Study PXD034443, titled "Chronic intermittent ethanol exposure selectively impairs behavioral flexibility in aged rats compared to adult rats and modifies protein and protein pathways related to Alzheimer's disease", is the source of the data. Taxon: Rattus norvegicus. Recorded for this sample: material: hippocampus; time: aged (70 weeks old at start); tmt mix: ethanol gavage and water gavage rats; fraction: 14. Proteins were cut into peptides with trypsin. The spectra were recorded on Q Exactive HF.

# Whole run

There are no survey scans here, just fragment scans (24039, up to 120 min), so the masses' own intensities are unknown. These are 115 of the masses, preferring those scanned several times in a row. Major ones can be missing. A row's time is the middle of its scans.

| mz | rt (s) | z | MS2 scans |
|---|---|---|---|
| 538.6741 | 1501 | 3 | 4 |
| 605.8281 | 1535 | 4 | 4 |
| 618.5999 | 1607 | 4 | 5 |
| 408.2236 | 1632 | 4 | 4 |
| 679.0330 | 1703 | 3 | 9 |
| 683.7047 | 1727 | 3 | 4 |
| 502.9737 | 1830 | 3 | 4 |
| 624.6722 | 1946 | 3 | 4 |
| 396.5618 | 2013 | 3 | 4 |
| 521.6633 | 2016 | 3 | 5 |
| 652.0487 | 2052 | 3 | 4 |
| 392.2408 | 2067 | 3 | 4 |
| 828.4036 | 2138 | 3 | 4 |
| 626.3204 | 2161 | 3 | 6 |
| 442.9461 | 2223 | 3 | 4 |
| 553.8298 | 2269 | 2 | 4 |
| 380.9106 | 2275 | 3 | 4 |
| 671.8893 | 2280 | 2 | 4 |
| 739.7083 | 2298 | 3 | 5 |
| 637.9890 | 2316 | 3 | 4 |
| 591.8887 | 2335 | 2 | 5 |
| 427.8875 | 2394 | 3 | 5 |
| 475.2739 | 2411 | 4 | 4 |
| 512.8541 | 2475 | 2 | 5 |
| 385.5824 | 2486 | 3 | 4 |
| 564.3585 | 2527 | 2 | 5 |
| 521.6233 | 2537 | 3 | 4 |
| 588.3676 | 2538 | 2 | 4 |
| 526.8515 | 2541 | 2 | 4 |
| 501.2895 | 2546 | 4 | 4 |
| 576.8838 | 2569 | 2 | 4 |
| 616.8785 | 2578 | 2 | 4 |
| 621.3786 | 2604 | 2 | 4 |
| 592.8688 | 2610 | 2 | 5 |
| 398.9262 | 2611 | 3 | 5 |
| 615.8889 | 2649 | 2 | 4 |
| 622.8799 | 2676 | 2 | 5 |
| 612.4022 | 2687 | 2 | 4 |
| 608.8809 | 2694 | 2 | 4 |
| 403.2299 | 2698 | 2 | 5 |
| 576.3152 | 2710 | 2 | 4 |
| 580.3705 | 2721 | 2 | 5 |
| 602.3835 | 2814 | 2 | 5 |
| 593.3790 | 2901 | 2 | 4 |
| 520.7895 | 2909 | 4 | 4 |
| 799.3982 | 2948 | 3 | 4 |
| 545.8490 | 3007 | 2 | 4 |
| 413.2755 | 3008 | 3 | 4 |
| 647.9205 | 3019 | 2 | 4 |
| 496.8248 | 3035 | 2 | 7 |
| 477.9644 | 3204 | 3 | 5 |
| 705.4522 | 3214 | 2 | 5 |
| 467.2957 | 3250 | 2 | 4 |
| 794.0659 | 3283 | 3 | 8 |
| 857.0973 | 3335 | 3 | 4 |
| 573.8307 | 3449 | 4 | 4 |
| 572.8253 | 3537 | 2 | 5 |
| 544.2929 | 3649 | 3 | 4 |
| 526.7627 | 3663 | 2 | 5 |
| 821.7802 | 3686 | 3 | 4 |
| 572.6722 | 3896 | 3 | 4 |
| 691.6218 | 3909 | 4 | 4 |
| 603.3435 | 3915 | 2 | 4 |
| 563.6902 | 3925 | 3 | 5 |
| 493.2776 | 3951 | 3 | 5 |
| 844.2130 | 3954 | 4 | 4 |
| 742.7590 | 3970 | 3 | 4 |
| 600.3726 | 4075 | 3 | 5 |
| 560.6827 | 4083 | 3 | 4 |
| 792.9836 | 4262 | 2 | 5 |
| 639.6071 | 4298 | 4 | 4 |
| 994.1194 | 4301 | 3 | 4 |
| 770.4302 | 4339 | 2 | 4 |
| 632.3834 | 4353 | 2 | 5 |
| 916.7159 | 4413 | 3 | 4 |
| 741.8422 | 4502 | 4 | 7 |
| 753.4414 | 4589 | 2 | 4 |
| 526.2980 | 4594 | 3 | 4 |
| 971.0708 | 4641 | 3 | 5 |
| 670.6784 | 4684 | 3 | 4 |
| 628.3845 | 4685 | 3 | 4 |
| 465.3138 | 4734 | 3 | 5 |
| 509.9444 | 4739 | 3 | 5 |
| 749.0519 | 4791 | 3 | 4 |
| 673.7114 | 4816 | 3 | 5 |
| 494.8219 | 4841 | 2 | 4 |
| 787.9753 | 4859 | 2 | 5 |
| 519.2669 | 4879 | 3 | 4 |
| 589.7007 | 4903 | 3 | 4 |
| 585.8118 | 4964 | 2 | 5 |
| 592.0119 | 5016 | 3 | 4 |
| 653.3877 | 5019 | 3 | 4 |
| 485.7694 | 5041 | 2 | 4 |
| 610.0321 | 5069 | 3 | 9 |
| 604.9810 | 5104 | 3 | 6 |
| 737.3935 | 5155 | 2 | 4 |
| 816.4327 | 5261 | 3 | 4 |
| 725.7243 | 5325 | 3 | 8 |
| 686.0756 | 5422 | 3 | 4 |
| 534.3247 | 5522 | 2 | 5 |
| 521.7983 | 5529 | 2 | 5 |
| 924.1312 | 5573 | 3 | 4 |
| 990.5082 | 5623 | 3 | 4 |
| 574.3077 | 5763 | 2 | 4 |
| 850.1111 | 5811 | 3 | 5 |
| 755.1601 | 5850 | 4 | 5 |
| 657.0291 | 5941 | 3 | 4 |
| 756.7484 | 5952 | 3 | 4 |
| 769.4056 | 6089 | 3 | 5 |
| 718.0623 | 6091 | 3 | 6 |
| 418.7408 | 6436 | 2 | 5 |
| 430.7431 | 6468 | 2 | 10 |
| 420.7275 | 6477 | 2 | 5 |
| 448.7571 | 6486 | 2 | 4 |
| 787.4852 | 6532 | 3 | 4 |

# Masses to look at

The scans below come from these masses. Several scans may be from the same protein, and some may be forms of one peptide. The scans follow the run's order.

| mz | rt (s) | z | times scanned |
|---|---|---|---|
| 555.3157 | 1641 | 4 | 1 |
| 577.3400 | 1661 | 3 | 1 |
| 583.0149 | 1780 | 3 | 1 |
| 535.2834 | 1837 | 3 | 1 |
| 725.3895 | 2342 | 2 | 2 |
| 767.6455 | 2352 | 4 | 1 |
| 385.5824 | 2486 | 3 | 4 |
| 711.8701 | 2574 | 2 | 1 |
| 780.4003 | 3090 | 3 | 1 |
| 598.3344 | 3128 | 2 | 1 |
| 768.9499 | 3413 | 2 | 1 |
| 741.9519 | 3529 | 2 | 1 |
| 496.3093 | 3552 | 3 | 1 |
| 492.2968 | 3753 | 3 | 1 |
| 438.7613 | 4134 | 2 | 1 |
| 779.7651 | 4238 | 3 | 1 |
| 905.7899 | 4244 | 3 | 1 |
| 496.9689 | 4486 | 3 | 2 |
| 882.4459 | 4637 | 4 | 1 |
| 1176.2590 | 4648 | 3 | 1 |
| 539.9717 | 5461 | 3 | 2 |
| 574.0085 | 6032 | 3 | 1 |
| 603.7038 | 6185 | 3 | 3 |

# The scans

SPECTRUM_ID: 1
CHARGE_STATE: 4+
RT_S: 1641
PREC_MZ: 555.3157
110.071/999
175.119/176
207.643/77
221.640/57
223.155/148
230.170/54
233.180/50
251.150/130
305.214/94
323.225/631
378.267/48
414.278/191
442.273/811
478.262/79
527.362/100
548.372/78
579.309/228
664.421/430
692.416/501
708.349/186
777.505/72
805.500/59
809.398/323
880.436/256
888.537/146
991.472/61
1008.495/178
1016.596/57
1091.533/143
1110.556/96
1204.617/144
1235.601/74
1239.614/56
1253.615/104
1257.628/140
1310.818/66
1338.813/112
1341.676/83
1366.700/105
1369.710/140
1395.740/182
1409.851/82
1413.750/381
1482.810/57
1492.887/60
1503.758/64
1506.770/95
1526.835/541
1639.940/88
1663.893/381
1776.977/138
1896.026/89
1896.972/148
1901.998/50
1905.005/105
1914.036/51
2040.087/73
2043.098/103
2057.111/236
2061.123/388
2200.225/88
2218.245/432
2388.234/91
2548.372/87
Best candidate: no reliable match

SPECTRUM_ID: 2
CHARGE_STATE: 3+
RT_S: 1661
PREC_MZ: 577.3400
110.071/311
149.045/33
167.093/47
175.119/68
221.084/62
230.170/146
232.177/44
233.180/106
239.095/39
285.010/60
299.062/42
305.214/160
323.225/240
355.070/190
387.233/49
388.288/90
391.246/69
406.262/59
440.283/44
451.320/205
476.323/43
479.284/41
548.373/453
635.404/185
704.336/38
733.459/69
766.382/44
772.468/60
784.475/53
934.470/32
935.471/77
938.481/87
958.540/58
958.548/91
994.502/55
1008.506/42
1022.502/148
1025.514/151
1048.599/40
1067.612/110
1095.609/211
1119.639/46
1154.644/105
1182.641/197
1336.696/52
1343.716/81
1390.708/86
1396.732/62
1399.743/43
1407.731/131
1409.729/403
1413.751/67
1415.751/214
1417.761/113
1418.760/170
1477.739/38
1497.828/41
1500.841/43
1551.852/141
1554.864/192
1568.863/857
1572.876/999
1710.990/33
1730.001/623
Best candidate: unassigned

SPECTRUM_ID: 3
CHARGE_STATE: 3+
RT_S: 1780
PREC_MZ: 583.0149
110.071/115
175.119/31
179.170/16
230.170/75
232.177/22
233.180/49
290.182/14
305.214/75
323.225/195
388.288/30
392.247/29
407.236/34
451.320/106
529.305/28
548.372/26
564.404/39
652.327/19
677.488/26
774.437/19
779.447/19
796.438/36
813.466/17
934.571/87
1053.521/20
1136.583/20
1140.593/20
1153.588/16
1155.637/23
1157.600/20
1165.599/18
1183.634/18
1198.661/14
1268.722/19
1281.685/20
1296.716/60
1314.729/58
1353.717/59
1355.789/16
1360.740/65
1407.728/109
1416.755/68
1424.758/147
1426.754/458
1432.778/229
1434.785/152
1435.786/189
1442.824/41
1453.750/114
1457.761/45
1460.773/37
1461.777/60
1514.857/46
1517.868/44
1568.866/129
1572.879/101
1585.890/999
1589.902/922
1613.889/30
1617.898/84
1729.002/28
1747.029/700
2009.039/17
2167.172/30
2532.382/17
Best candidate: [TMTpro]-SHQRPC[Carbamidomethyl]LLK[TMTpro]
Match confidence: fairly high
Source protein: Aldehyde dehydrogenase family 3 member A2 (Aldh3a2, P30839)
Identified fragments: y1 (451.320), y2 (564.404), y3 (677.488), y5 (934.571), y8 (1355.789), b1 (392.247), b2 (529.305), b4 (813.466), b4^2+ (407.236), b7 (1183.634), b8 (1296.716), b4-NH3 (796.438), b6-NH3 (1053.521), a7 (1155.637), a8 (1268.722), precursor (1747.029), immonium H (110.071), tag ion (305.214)

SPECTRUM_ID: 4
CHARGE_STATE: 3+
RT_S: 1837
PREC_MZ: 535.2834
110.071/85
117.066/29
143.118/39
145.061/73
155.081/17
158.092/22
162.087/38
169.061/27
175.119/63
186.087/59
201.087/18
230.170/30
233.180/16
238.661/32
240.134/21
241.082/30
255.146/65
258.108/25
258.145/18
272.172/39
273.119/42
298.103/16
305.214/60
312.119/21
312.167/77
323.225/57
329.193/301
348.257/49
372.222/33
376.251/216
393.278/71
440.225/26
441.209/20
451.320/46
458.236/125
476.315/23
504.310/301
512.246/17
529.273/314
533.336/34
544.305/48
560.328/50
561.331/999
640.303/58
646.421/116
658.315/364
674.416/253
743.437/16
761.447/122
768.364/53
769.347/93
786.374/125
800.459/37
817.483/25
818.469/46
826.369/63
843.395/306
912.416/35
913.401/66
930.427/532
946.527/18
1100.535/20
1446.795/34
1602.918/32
Best candidate: [TMTpro]-AQGLSGQEAEGPR
Match confidence: high
Source protein: Protein bassoon (Bsn, O88778)
Identified fragments: y1 (175.119), y2 (272.172), y3 (329.193), y4 (458.236), y5 (529.273), y6 (658.315), y7 (786.374), y8 (843.395), y9 (930.427), y11 (1100.535), b1 (376.251), b2 (504.310), b3 (561.331), b4 (674.416), b5 (761.447), b6 (818.469), b7 (946.527), y1-NH3 (158.092), y2-NH3 (255.146), y3-NH3 (312.167), y4-H2O (440.225), y4-NH3 (441.209), y5-NH3 (512.246), y6-H2O (640.303), y7-H2O (768.364), y7-NH3 (769.347), y8-NH3 (826.369), y9-H2O (912.416), y9-NH3 (913.401), b3-NH3 (544.305), b5-H2O (743.437), b6-H2O (800.459), a1 (348.257), a2 (476.315), a3 (533.336), a4 (646.421), internal SG-CO (117.066), internal SG (145.061), internal GP (155.081), internal QG (186.087), internal EA (201.087), internal GLS-H2O (240.134), internal QE (258.108), internal GLS (258.145), internal SGQ (273.119), tag ion (305.214)

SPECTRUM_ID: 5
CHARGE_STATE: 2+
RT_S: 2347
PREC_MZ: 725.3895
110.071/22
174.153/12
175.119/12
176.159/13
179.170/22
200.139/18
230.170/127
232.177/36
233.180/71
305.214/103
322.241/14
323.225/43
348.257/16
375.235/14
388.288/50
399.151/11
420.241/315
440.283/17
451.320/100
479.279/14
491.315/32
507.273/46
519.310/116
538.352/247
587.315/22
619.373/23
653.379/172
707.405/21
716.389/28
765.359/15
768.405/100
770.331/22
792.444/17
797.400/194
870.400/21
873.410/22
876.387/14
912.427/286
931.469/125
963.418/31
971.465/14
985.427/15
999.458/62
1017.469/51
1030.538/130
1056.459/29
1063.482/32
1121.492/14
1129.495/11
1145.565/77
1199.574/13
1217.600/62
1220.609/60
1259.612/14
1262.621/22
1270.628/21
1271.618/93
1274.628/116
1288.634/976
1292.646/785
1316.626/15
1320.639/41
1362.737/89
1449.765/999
Best candidate: [TMTpro]-DVYDDSK[TMTpro]
Match confidence: high
Source protein: Ribosomal protein S6 kinase alpha-1 (Rps6ka1, Q63531)
Identified fragments: y1 (451.320), y2 (538.352), y3 (653.379), y4 (768.405), y5 (931.469), y6 (1030.538), b1 (420.241), b2 (519.310), b4 (797.400), b5 (912.427), b6 (999.458), a2 (491.315), a6 (971.465), precursor-H2O^2+ (716.389), precursor (1449.765), tag ion (305.214)

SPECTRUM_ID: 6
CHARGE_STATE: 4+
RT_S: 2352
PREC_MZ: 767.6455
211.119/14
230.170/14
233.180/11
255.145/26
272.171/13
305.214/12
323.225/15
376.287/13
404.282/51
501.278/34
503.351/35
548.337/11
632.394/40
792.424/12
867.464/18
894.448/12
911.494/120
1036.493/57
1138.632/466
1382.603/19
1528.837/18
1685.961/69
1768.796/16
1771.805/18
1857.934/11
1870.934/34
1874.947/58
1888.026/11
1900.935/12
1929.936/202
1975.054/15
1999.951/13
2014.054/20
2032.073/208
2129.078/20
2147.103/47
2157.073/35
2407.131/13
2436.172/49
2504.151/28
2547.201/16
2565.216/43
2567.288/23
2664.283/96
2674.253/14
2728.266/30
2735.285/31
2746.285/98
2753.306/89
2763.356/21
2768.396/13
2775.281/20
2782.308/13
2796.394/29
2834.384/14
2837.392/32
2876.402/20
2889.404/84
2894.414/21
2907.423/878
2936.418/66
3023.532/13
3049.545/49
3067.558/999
Best candidate: [TMTpro]-VVEC[Carbamidomethyl]EDGSSDK[TMTpro]DARPALETQPR
Match confidence: high
Source protein: Family with sequence similarity 169, member A (Fam169a, A0A8I6G2A6)
Identified fragments: y2 (272.171), y4 (501.278), y8 (911.494), y10 (1138.632), y12 (1685.961), y14 (1888.026), y15 (1975.054), y16 (2032.073), y17 (2147.103), y19 (2436.172), y20 (2565.216), y21 (2664.283), b1 (404.282), b2 (503.351), b3 (632.394), b4 (792.424), b6 (1036.493), b10 (1382.603), b12 (1929.936), b14 (2157.073), b18 (2567.288), b20 (2796.394), y2-NH3 (255.145), y16-H2O (2014.054), y17-H2O (2129.078), y20-H2O (2547.201), b21-NH3 (2876.402), a1 (376.287), a20 (2768.396), precursor (3067.558), tag ion (305.214)

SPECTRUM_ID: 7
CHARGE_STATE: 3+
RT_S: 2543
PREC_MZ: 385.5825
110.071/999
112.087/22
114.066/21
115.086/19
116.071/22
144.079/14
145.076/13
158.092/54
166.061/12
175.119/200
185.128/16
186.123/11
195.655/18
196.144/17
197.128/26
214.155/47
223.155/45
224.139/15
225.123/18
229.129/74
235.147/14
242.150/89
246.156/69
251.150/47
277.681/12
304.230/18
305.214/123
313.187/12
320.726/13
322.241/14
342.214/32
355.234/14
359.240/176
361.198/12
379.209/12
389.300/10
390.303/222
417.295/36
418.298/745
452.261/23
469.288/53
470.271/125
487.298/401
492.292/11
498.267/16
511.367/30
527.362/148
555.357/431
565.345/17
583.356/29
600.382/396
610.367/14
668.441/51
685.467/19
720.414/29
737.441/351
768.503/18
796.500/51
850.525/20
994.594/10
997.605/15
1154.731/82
Best candidate: [TMTpro]-IHQLLAR
Match confidence: fairly high
Source protein: Condensin complex subunit 1 (Ncapd2, A6ILS7)
Identified fragments: y1 (175.119), y2 (246.156), y3 (359.240), y5 (600.382), y6 (737.441), b1 (418.298), b2 (555.357), b3^2+ (342.214), b4 (796.500), y1-NH3 (158.092), y2-NH3 (229.129), y5-NH3 (583.356), y6-NH3 (720.414), a1 (390.303), a2 (527.362), a4 (768.503), precursor (1154.731), internal LA (185.128), internal QL-CO (214.155), internal QL (242.150), internal QLL (355.234), internal HQL (379.209), internal HQLL (492.292), immonium H (110.071), immonium R-NH3 (112.087), tag ion (305.214)

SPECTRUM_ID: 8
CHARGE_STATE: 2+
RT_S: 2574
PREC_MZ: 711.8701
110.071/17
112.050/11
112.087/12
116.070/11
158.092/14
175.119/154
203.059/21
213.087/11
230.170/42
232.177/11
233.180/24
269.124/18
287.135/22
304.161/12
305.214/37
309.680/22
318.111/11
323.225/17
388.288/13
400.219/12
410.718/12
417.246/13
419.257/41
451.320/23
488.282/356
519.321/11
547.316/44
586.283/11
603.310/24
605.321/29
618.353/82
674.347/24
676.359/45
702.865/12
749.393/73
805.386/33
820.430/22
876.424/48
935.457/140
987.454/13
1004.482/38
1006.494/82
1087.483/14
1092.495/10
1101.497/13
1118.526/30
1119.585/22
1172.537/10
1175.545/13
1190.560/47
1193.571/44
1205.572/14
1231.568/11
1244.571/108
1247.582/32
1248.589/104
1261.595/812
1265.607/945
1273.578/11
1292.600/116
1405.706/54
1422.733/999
Best candidate: [TMTpro]-NQAMADALER
Match confidence: high
Source protein: P-type phospholipid transporter (Abca1, A0A8I5ZLK5)
Identified fragments: y1 (175.119), y2 (304.161), y3 (417.246), y4 (488.282), y5 (603.310), y6 (674.347), y7 (805.386), y8 (876.424), y9 (1004.482), b1 (419.257), b2 (547.316), b3 (618.353), b4 (749.393), b5 (820.430), b6 (935.457), b7 (1006.494), b8 (1119.585), y1-NH3 (158.092), y2-NH3 (287.135), y3-NH3 (400.219), y5-NH3 (586.283), y9-NH3 (987.454), a2 (519.321), precursor-H2O^2+ (702.865), precursor (1422.733), internal MAD (318.111), immonium R-NH3 (112.087), tag ion (305.214)

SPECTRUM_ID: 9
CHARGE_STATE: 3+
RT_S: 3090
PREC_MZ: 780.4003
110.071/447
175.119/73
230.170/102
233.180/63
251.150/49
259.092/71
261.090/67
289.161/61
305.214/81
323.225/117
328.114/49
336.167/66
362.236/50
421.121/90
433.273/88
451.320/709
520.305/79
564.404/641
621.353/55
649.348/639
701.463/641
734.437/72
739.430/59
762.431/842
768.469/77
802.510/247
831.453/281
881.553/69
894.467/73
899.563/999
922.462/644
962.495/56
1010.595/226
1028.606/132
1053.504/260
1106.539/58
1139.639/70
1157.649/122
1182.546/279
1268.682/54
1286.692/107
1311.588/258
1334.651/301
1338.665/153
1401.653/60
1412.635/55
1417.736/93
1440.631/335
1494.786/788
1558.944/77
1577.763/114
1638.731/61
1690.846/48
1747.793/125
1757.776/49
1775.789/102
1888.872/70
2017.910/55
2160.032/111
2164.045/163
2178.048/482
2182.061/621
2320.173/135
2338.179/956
Best candidate: [TMTpro]-GASEIC[Carbamidomethyl]MEEEPTHLK[TMTpro]
Match confidence: high
Source protein: P-type phospholipid transporter (Abca1, A0A8I5ZLK5)
Identified fragments: y1 (451.320), y2 (564.404), y3 (701.463), y4 (802.510), y5 (899.563), y6 (1028.606), y7 (1157.649), y8 (1286.692), y9 (1417.736), y10 (1577.763), y11 (1690.846), b1 (362.236), b2 (433.273), b3 (520.305), b4 (649.348), b5 (762.431), b6 (922.462), b7 (1053.504), b8 (1182.546), b9 (1311.588), b10 (1440.631), b12 (1638.731), b13 (1775.789), b14 (1888.872), y5-H2O (881.553), y6-H2O (1010.595), y7-H2O (1139.639), y8-H2O (1268.682), b13-H2O (1757.776), a4 (621.353), a5 (734.437), a6 (894.467), a10 (1412.635), a13 (1747.793), internal HL (251.150), internal EE (259.092), internal ME (261.090), internal PTH (336.167), internal C[Carbamidomethyl]ME (421.121), immonium H (110.071), tag ion (305.214)

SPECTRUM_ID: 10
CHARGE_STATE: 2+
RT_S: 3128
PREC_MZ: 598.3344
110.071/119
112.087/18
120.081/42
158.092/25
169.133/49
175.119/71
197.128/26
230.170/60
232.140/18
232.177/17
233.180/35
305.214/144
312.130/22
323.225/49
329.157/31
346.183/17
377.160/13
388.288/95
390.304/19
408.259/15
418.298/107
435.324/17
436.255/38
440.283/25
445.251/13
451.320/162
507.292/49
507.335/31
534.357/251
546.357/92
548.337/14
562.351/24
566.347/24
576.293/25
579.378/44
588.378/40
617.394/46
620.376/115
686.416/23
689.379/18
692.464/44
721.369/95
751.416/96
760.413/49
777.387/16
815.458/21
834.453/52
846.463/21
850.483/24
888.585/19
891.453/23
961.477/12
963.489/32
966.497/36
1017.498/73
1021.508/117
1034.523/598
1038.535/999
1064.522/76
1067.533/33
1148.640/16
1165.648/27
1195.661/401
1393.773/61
Best candidate: [TMTpro]-MAIMVNGR
Match confidence: fairly high
Source protein: P-type phospholipid transporter (Abca1, A0A8I5ZLK5)
Identified fragments: y1 (175.119), y2 (232.140), y3 (346.183), y4 (445.251), y5 (576.293), y6 (689.379), y7 (760.413), b1 (436.255), b2 (507.292), b3 (620.376), b4 (751.416), b5 (850.483), y1-NH3 (158.092), y3-NH3 (329.157), a1 (408.259), precursor (1195.661), immonium R-NH3 (112.087), tag ion (305.214)

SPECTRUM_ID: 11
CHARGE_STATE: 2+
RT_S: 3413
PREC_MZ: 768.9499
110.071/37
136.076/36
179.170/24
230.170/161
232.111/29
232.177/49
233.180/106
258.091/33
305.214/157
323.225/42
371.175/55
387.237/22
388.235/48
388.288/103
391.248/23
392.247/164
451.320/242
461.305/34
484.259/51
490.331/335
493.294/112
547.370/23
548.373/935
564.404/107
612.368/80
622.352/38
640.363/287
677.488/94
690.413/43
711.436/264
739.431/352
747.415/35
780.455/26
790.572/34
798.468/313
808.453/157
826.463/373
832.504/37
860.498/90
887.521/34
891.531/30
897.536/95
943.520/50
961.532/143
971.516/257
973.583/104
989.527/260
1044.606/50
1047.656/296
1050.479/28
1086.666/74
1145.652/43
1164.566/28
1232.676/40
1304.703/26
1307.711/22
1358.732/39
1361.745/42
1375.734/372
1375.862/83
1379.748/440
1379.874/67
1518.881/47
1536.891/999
Best candidate: [TMTpro]-STFVSYPK[TMTpro]
Match confidence: high
Source protein: Polyprenal reductase (Srd5a3, Q5RJM1)
Identified fragments: y1 (451.320), y2 (548.373), y3 (711.436), y4 (798.468), y5 (897.536), y6 (1044.606), y7 (1145.652), b1 (392.247), b2 (493.294), b3 (640.363), b4 (739.431), b5 (826.463), b6 (989.527), y4-H2O (780.455), b3-H2O (622.352), b5-H2O (808.453), b6-H2O (971.516), a3 (612.368), a6 (961.532), precursor (1536.891), immonium Y (136.076), tag ion (305.214)

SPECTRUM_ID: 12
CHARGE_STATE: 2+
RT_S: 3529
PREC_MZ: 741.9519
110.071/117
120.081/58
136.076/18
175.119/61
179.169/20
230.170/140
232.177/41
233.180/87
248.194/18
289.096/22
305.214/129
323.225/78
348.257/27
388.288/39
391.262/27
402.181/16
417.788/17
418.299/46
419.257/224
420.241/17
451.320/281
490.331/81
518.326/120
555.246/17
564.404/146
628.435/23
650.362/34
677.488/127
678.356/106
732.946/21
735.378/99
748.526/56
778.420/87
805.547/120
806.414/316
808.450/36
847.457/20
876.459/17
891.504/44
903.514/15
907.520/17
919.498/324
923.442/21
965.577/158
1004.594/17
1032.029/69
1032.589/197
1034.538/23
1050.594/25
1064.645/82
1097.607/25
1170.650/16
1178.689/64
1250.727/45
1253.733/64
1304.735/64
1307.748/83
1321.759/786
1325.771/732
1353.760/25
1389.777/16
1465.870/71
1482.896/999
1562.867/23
Best candidate: [TMTpro]-NVC[Carbamidomethyl]GALLK[TMTpro]
Match confidence: high
Source protein: Afamin (Afm, P36953)
Identified fragments: y1 (451.320), y2 (564.404), y3 (677.488), y4 (748.526), y5 (805.547), y6 (965.577), y7 (1064.645), b1 (419.257), b2 (518.326), b3 (678.356), b4 (735.378), b5 (806.414), b6 (919.498), b7 (1032.589), a1 (391.262), a2 (490.331), a3 (650.362), a5 (778.420), a6 (891.504), a7 (1004.594), precursor-H2O^2+ (732.946), precursor (1482.896), internal C[Carbamidomethyl]GA (289.096), internal C[Carbamidomethyl]GAL (402.181), tag ion (305.214)

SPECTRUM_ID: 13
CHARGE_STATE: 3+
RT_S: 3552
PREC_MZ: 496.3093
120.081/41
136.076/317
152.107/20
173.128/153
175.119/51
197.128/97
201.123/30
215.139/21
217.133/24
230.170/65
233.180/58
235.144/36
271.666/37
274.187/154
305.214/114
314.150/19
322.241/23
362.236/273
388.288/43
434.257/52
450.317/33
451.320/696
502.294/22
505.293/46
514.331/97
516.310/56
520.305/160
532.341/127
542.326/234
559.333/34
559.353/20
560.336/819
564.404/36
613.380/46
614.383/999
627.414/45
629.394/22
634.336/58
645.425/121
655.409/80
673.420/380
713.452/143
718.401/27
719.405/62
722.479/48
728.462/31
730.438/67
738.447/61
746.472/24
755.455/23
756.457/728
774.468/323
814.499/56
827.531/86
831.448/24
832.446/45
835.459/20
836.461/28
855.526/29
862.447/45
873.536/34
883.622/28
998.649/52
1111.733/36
Best candidate: [TMTpro]-GPTLTVYK[TMTpro]
Match confidence: high
Source protein: Cullin-1 (Cul1, A0A8I5Y0H0)
Identified fragments: y1 (451.320), y2 (614.383), y3 (713.452), y4 (814.499), b1 (362.236), b3 (560.336), b4 (673.420), b5 (774.468), b6 (873.536), b3-H2O (542.326), b4-H2O (655.409), b5-H2O (756.457), b6-H2O (855.526), a3 (532.341), a4 (645.425), a5 (746.472), internal TV-CO (173.128), internal TL-H2O (197.128), internal TV (201.123), internal TL (215.139), immonium Y (136.076), tag ion (305.214)

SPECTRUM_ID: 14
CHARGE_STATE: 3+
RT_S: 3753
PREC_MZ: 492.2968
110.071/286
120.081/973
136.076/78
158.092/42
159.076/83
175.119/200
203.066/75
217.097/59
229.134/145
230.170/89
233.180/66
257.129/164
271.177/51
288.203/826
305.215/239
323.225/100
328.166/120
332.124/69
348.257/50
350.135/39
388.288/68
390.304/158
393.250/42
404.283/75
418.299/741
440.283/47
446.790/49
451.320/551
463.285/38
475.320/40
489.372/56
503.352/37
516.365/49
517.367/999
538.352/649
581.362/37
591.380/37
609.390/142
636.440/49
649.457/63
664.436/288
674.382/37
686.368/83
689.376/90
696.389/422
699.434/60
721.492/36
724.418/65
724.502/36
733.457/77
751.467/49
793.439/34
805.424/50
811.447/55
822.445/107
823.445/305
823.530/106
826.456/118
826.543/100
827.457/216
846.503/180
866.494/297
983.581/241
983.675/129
Best candidate: [TMTpro]-IVFSDASK[TMTpro]
Match confidence: high
Source protein: Protein bassoon (Bsn, O88778)
Identified fragments: y1 (451.320), y2 (538.352), y3 (609.390), y4 (724.418), y5 (811.447), b1 (418.299), b2 (517.367), b3 (664.436), b4 (751.467), b5 (866.494), y3-H2O (591.380), y5-H2O (793.439), b4-H2O (733.457), a1 (390.304), a2 (489.372), a3 (636.440), internal AS (159.076), internal SD (203.066), internal FSD-H2O (332.124), internal FSD (350.135), immonium F (120.081), tag ion (305.215)

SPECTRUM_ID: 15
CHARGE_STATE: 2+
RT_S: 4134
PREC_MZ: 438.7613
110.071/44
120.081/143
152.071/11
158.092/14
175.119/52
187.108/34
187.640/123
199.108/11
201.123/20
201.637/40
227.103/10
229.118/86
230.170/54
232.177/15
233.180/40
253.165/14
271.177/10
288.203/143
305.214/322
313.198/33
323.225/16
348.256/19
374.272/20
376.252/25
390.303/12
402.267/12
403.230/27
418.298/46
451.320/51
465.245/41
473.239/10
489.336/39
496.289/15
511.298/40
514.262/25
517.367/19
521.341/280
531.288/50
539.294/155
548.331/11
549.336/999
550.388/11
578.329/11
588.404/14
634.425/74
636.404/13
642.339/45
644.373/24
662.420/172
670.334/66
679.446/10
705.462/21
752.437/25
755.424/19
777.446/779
Best candidate: unknown

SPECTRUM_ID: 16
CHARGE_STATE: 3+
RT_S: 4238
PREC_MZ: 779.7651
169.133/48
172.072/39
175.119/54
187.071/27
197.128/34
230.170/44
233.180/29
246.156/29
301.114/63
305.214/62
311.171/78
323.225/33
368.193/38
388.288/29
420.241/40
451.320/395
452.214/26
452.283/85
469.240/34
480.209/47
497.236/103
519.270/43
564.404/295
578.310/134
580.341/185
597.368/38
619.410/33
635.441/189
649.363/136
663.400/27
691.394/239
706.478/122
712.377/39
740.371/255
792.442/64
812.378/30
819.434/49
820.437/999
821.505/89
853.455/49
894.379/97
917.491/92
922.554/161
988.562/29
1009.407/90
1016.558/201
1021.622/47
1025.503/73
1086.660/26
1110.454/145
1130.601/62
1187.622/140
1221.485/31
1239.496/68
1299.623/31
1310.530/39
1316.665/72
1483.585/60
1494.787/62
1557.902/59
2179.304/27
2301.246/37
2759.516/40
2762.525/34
Best candidate: [TMTpro]-DSALEPVNGEVTDAALK[TMTpro]
Match confidence: high
Source protein: Family with sequence similarity 169, member A (Fam169a, A0A8I6G2A6)
Identified fragments: y1 (451.320), y2 (564.404), y3 (635.441), y4 (706.478), y5 (821.505), y6 (922.554), y7 (1021.622), b1 (420.241), b3 (578.310), b4 (691.394), b5 (820.437), b6 (917.491), b7 (1016.558), b8 (1130.601), b9 (1187.622), b10 (1316.665), a4 (663.400), a5 (792.442), a7 (988.562), internal PV-CO (169.133), internal NG (172.072), internal GE (187.071), internal PV (197.128), internal NGE (301.114), internal PVN (311.171), internal PVNG (368.193), internal PVNGE (497.236), tag ion (305.214)

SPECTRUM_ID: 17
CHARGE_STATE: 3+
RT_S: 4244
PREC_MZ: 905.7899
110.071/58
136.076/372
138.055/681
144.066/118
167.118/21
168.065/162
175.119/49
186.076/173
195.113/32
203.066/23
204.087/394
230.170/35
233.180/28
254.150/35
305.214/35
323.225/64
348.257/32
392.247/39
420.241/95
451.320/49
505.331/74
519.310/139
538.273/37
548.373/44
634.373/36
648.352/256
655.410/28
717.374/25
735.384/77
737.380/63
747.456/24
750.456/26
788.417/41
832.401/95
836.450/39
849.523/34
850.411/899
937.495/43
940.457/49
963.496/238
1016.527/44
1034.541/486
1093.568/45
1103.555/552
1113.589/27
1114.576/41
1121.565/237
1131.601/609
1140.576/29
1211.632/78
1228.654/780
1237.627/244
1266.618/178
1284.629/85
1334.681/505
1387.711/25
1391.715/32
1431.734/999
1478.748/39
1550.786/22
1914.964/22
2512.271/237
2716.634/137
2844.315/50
Best candidate: [TMTpro]-DVESDLASYPPPTVSSSLTSR plus O-linked sugar of composition HexNAc1 (+203.079 Da), site not determined
Match confidence: fairly high
Source protein: Protein bassoon (Bsn, O88778)
Identified fragments: y1 (175.119), y7 (737.380), y8 (836.450), y9 (937.495), y11 (1131.601), y12 (1228.654), y13 (1391.715), b1 (420.241), b2 (519.310), b3 (648.352), b4 (735.384), b5 (850.411), b6 (963.496), b7 (1034.541), b8 (1121.565), b9 (1284.629), y11-H2O (1113.589), y11-NH3 (1114.576), y12-NH3 (1211.632), b4-H2O (717.374), b5-H2O (832.401), b7-H2O (1016.527), b8-H2O (1103.555), b9-H2O (1266.618), a1 (392.247), a8 (1093.568), HexNAc fragment oxonium (138.055), HexNAc fragment oxonium (144.066), HexNAc-2H2O oxonium (168.065), HexNAc-H2O oxonium (186.076), HexNAc oxonium (204.087), Y0 (2512.271), internal PP-CO (167.118), internal PP (195.113), internal SD (203.066), immonium Y (136.076), tag ion (305.214)

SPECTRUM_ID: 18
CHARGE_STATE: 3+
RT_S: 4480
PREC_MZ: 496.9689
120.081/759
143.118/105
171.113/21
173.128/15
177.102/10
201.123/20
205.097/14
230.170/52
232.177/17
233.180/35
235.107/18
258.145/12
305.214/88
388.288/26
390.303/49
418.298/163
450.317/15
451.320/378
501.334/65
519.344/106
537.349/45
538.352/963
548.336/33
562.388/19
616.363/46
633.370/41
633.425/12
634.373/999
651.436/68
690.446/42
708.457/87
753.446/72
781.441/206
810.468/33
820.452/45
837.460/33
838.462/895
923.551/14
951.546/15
Best candidate: [TMTpro]-ITDFGLSK[TMTpro]
Match confidence: low
Lower-ranked matches: [TMTpro]-LTDFGLSK[TMTpro] - low
Source protein: Ribosomal protein S6 kinase alpha-1 (Rps6ka1, Q63531) (or a close relative)
Identified fragments (top candidate): y1 (451.320), y2 (538.352), y3 (651.436), y4 (708.457), b1 (418.298), b2 (519.344), b3 (634.373), b4 (781.441), b5 (838.462), b6 (951.546), y3-H2O (633.425), y4-H2O (690.446), b2-H2O (501.334), b3-H2O (616.363), b5-H2O (820.452), a1 (390.303), a4 (753.446), a5 (810.468), a6 (923.551), internal GL-CO (143.118), internal GL (171.113), internal LS-CO (173.128), internal FG-CO (177.102), internal LS (201.123), internal FG (205.097), internal GLS (258.145), immonium F (120.081), tag ion (305.214)

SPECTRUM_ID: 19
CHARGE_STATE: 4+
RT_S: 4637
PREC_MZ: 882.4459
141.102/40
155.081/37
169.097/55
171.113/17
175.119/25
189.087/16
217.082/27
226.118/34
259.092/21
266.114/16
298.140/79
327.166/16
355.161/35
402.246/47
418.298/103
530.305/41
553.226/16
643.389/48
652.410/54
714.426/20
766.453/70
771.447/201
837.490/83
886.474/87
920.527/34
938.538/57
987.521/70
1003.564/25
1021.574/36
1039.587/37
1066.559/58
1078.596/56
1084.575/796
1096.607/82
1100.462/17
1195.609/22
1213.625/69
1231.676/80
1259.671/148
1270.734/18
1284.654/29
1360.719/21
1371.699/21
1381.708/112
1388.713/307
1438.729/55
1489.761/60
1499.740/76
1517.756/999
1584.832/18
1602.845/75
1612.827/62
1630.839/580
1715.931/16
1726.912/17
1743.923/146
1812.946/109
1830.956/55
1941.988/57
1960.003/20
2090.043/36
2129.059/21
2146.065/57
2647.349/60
Best candidate: [TMTpro]-LPHNATTGYEELLSEEGPAEPTDGALQGGLR
Match confidence: high
Source protein: Protein bassoon (Bsn, O88778)
Identified fragments: y1 (175.119), y4 (402.246), y5 (530.305), y6 (643.389), y7 (714.426), y8 (771.447), y9 (886.474), y10 (987.521), y11 (1084.575), y12 (1213.625), y13 (1284.654), y14 (1381.708), y15 (1438.729), b1 (418.298), b3 (652.410), b4 (766.453), b5 (837.490), b6 (938.538), b7 (1039.587), b8 (1096.607), b9 (1259.671), b10 (1388.713), b11 (1517.756), b12 (1630.839), b13 (1743.923), b14 (1830.956), b15 (1960.003), b17 (2146.065), y11-H2O (1066.559), y12-H2O (1195.609), b6-H2O (920.527), b7-H2O (1021.574), b8-H2O (1078.596), b10-NH3 (1371.699), b11-H2O (1499.740), b12-H2O (1612.827), b13-NH3 (1726.912), b14-H2O (1812.946), b15-H2O (1941.988), a9 (1231.676), a10 (1360.719), a11 (1489.761), a12 (1602.845), a13 (1715.931), internal PA-CO (141.102), internal GP (155.081), internal PA (169.097), internal GL (171.113), internal SE-CO (189.087), internal SE (217.082), internal GPA (226.118), internal EE (259.092), internal PAE (298.140), internal EGPA (355.161)

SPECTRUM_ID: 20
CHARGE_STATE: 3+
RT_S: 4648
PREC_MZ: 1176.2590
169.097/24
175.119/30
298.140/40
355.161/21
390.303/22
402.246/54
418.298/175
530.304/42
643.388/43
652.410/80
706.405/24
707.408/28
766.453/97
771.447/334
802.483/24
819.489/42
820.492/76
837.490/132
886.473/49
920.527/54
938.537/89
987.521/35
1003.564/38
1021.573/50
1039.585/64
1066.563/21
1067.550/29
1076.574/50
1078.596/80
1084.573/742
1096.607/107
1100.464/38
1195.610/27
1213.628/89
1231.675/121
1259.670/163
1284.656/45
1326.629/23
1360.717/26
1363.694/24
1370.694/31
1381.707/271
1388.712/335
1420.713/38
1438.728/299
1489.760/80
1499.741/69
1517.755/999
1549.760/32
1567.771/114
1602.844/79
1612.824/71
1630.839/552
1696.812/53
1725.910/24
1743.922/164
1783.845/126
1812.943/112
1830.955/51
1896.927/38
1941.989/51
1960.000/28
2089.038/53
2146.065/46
The same neutral mass as scan 19, at another charge and at about the same time. Recurring here: that scan's y6, y8, y9, y10, y11, y13, y14 and y15.
Best candidate: [TMTpro]-LPHNATTGYEELLSEEGPAEPTDGALQGGLR
Match confidence: high
Source protein: Protein bassoon (Bsn, O88778)
Identified fragments: y1 (175.119), y4 (402.246), y5 (530.304), y6 (643.388), y8 (771.447), y9 (886.473), y10 (987.521), y11 (1084.573), y13 (1284.656), y14 (1381.707), y15 (1438.728), y16 (1567.771), y17 (1696.812), y18 (1783.845), y19 (1896.927), b1 (418.298), b3 (652.410), b4 (766.453), b5 (837.490), b6 (938.537), b7 (1039.585), b8 (1096.607), b9 (1259.670), b10 (1388.712), b11 (1517.755), b12 (1630.839), b13 (1743.922), b14 (1830.955), b15 (1960.000), b16 (2089.038), b17 (2146.065), y11-H2O (1066.563), y11-NH3 (1067.550), y12-H2O (1195.610), y14-H2O (1363.694), y15-H2O (1420.713), y16-H2O (1549.760), b6-H2O (920.527), b7-H2O (1021.573), b8-H2O (1078.596), b10-H2O (1370.694), b11-H2O (1499.741), b12-H2O (1612.824), b13-H2O (1725.910), b14-H2O (1812.943), b15-H2O (1941.989), a1 (390.303), a9 (1231.675), a10 (1360.717), a11 (1489.760), a12 (1602.844), internal PA (169.097), internal PAE (298.140), internal EGPA (355.161)

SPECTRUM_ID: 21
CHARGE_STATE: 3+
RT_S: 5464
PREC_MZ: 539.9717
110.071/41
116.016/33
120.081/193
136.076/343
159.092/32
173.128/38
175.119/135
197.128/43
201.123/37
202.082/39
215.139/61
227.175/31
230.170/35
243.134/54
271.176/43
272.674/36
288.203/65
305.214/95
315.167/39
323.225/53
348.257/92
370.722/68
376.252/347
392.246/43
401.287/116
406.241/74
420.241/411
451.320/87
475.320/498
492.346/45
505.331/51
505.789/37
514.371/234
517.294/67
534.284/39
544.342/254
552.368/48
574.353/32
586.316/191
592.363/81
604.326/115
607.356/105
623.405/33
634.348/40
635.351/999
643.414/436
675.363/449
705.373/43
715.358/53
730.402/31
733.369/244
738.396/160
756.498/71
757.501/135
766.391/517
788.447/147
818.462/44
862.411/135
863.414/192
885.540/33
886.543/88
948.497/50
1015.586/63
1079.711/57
Best candidate: [TMTpro]-DPSEEIEILLR
Match confidence: high
Source protein: Ribosomal protein S6 kinase alpha-1 (Rps6ka1, Q63531)
Identified fragments: y1 (175.119), y2 (288.203), y3 (401.287), y4 (514.371), y5 (643.414), y6 (756.498), y7 (885.540), b1 (420.241), b2 (517.294), b3 (604.326), b4 (733.369), b5 (862.411), y2-NH3 (271.176), b3-H2O (586.316), b4-H2O (715.358), a1 (392.246), a4 (705.373), tag ion (305.214)

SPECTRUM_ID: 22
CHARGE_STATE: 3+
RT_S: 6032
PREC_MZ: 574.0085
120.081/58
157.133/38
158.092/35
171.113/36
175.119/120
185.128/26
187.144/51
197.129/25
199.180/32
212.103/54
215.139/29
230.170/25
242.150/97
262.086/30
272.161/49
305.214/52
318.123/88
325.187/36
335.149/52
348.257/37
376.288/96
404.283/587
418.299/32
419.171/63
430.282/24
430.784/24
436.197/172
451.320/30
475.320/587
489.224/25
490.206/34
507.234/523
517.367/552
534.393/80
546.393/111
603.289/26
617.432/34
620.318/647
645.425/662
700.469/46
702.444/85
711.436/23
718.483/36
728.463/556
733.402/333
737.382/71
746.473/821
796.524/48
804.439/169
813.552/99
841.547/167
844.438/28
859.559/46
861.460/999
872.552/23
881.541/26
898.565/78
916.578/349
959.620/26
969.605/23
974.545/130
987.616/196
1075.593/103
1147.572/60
Best candidate: [TMTpro]-VLQTLGALLATC[Carbamidomethyl]R
Match confidence: high
Source protein: Nucleotide exchange factor SIL1 (Sil1, Q6P6S4)
Identified fragments: y1 (175.119), y2 (335.149), y3 (436.197), y4 (507.234), y5 (620.318), y6 (733.402), y7 (804.439), y8 (861.460), y9 (974.545), y10 (1075.593), b1 (404.283), b2 (517.367), b3 (645.425), b4 (746.473), b5 (859.559), b6 (916.578), b7 (987.616), y1-NH3 (158.092), y2-NH3 (318.123), y3-NH3 (419.171), y4-H2O (489.224), y4-NH3 (490.206), y5-NH3 (603.289), y8-NH3 (844.438), b4-H2O (728.463), b5-H2O (841.547), b6-H2O (898.565), b7-H2O (969.605), a1 (376.288), a3 (617.432), a4 (718.483), a7 (959.620), internal AL-CO (157.133), internal LG (171.113), internal AL (185.128), internal TL-CO (187.144), internal TL-H2O (197.129), internal TL (215.139), internal LQ (242.150), internal TC[Carbamidomethyl] (262.086), internal TLG (272.161), tag ion (305.214)

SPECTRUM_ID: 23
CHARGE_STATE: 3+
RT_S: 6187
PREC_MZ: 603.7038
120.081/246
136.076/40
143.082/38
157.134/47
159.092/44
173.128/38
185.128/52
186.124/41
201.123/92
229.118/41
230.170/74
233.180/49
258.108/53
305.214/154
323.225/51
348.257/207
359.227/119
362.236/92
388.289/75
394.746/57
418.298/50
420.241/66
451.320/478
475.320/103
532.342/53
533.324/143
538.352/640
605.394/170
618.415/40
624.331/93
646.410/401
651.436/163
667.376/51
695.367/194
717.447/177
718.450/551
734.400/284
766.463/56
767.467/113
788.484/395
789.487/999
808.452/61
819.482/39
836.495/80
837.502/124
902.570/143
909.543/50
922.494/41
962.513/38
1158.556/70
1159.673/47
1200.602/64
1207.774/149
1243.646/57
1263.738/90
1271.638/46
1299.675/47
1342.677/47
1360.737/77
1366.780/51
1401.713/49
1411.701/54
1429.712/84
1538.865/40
Best candidate: [TMTpro]-DILAAIAADLSK[TMTpro]
Match confidence: high
Source protein: Aldehyde dehydrogenase family 3 member A2 (Aldh3a2, P30839)
Identified fragments: y1 (451.320), y2 (538.352), y3 (651.436), y4 (766.463), y5 (837.502), b1 (420.241), b2 (533.324), b3 (646.410), b4 (717.447), b5 (788.484), y5-H2O (819.482), a3 (618.415), internal AAD (258.108), tag ion (305.214)

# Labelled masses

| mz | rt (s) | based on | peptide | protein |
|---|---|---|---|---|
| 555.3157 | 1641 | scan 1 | unknown | - |
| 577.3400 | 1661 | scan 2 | unknown | - |
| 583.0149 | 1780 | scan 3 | [TMTpro]-SHQRPC[Carbamidomethyl]LLK[TMTpro] | Aldh3a2 |
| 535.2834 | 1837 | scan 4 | [TMTpro]-AQGLSGQEAEGPR | Bsn |
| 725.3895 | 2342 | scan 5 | [TMTpro]-DVYDDSK[TMTpro] | Rps6ka1 |
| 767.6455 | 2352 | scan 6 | [TMTpro]-VVEC[Carbamidomethyl]EDGSSDK[TMTpro]DARPALETQPR | Fam169a |
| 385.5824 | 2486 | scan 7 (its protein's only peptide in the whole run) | [TMTpro]-IHQLLAR | Ncapd2 (rests on one peptide) |
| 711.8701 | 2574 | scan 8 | [TMTpro]-NQAMADALER | Abca1 |
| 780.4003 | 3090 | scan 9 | [TMTpro]-GASEIC[Carbamidomethyl]MEEEPTHLK[TMTpro] | Abca1 |
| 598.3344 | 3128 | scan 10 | [TMTpro]-MAIMVNGR | Abca1 |
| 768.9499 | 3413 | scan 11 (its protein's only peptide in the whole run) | [TMTpro]-STFVSYPK[TMTpro] | Srd5a3 (rests on one peptide) |
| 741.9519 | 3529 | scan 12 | [TMTpro]-NVC[Carbamidomethyl]GALLK[TMTpro] | Afm |
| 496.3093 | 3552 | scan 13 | [TMTpro]-GPTLTVYK[TMTpro] | Cul1 |
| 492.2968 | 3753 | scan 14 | [TMTpro]-IVFSDASK[TMTpro] | Bsn |
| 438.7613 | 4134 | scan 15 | unknown | - |
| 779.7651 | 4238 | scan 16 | [TMTpro]-DSALEPVNGEVTDAALK[TMTpro] | Fam169a |
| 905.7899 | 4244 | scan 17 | [TMTpro]-DVESDLASYPPPTVSSSLTSR plus O-linked sugar of composition HexNAc1 (+203.079 Da), site not determined | Bsn |
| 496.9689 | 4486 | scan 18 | [TMTpro]-ITDFGLSK[TMTpro] (I or L uncertain) | Rps6ka1 (or a close relative) |
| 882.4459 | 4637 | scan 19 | [TMTpro]-LPHNATTGYEELLSEEGPAEPTDGALQGGLR | Bsn |
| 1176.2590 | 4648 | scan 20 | [TMTpro]-LPHNATTGYEELLSEEGPAEPTDGALQGGLR | Bsn |
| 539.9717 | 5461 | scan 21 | [TMTpro]-DPSEEIEILLR | Rps6ka1 |
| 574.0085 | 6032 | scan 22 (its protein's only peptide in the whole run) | [TMTpro]-VLQTLGALLATC[Carbamidomethyl]R | Sil1 (rests on one peptide) |
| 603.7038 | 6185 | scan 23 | [TMTpro]-DILAAIAADLSK[TMTpro] | Aldh3a2 |

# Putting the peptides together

- Scans 3 and 23: 2 peptides of Aldehyde dehydrogenase family 3 member A2 (Aldh3a2, P30839). These scans cover residues 40-51 and 420-428 of its 484 residues.
- Scans 4, 14, 17, 19 and 20: 4 peptides of Protein bassoon (Bsn, O88778). These scans cover residues 111-123, 383-390, 893-923 and 3375-3395 of its 3938 residues.
- Scans 5, 18 and 21: 3 peptides of Ribosomal protein S6 kinase alpha-1 (Rps6ka1, Q63531). These scans cover residues 203-210, 455-465 and 477-483 of its 735 residues. 1 of the peptides could also come from a close relative.
- Scans 6 and 16: 2 peptides of Family with sequence similarity 169, member A (Fam169a, A0A8I6G2A6). These scans cover residues 392-413 and 422-438 of its 666 residues.
- Scans 8, 9 and 10: 3 peptides of P-type phospholipid transporter (Abca1, A0A8I5ZLK5). These scans cover residues 882-896, 1827-1836 and 2116-2123 of its 2263 residues.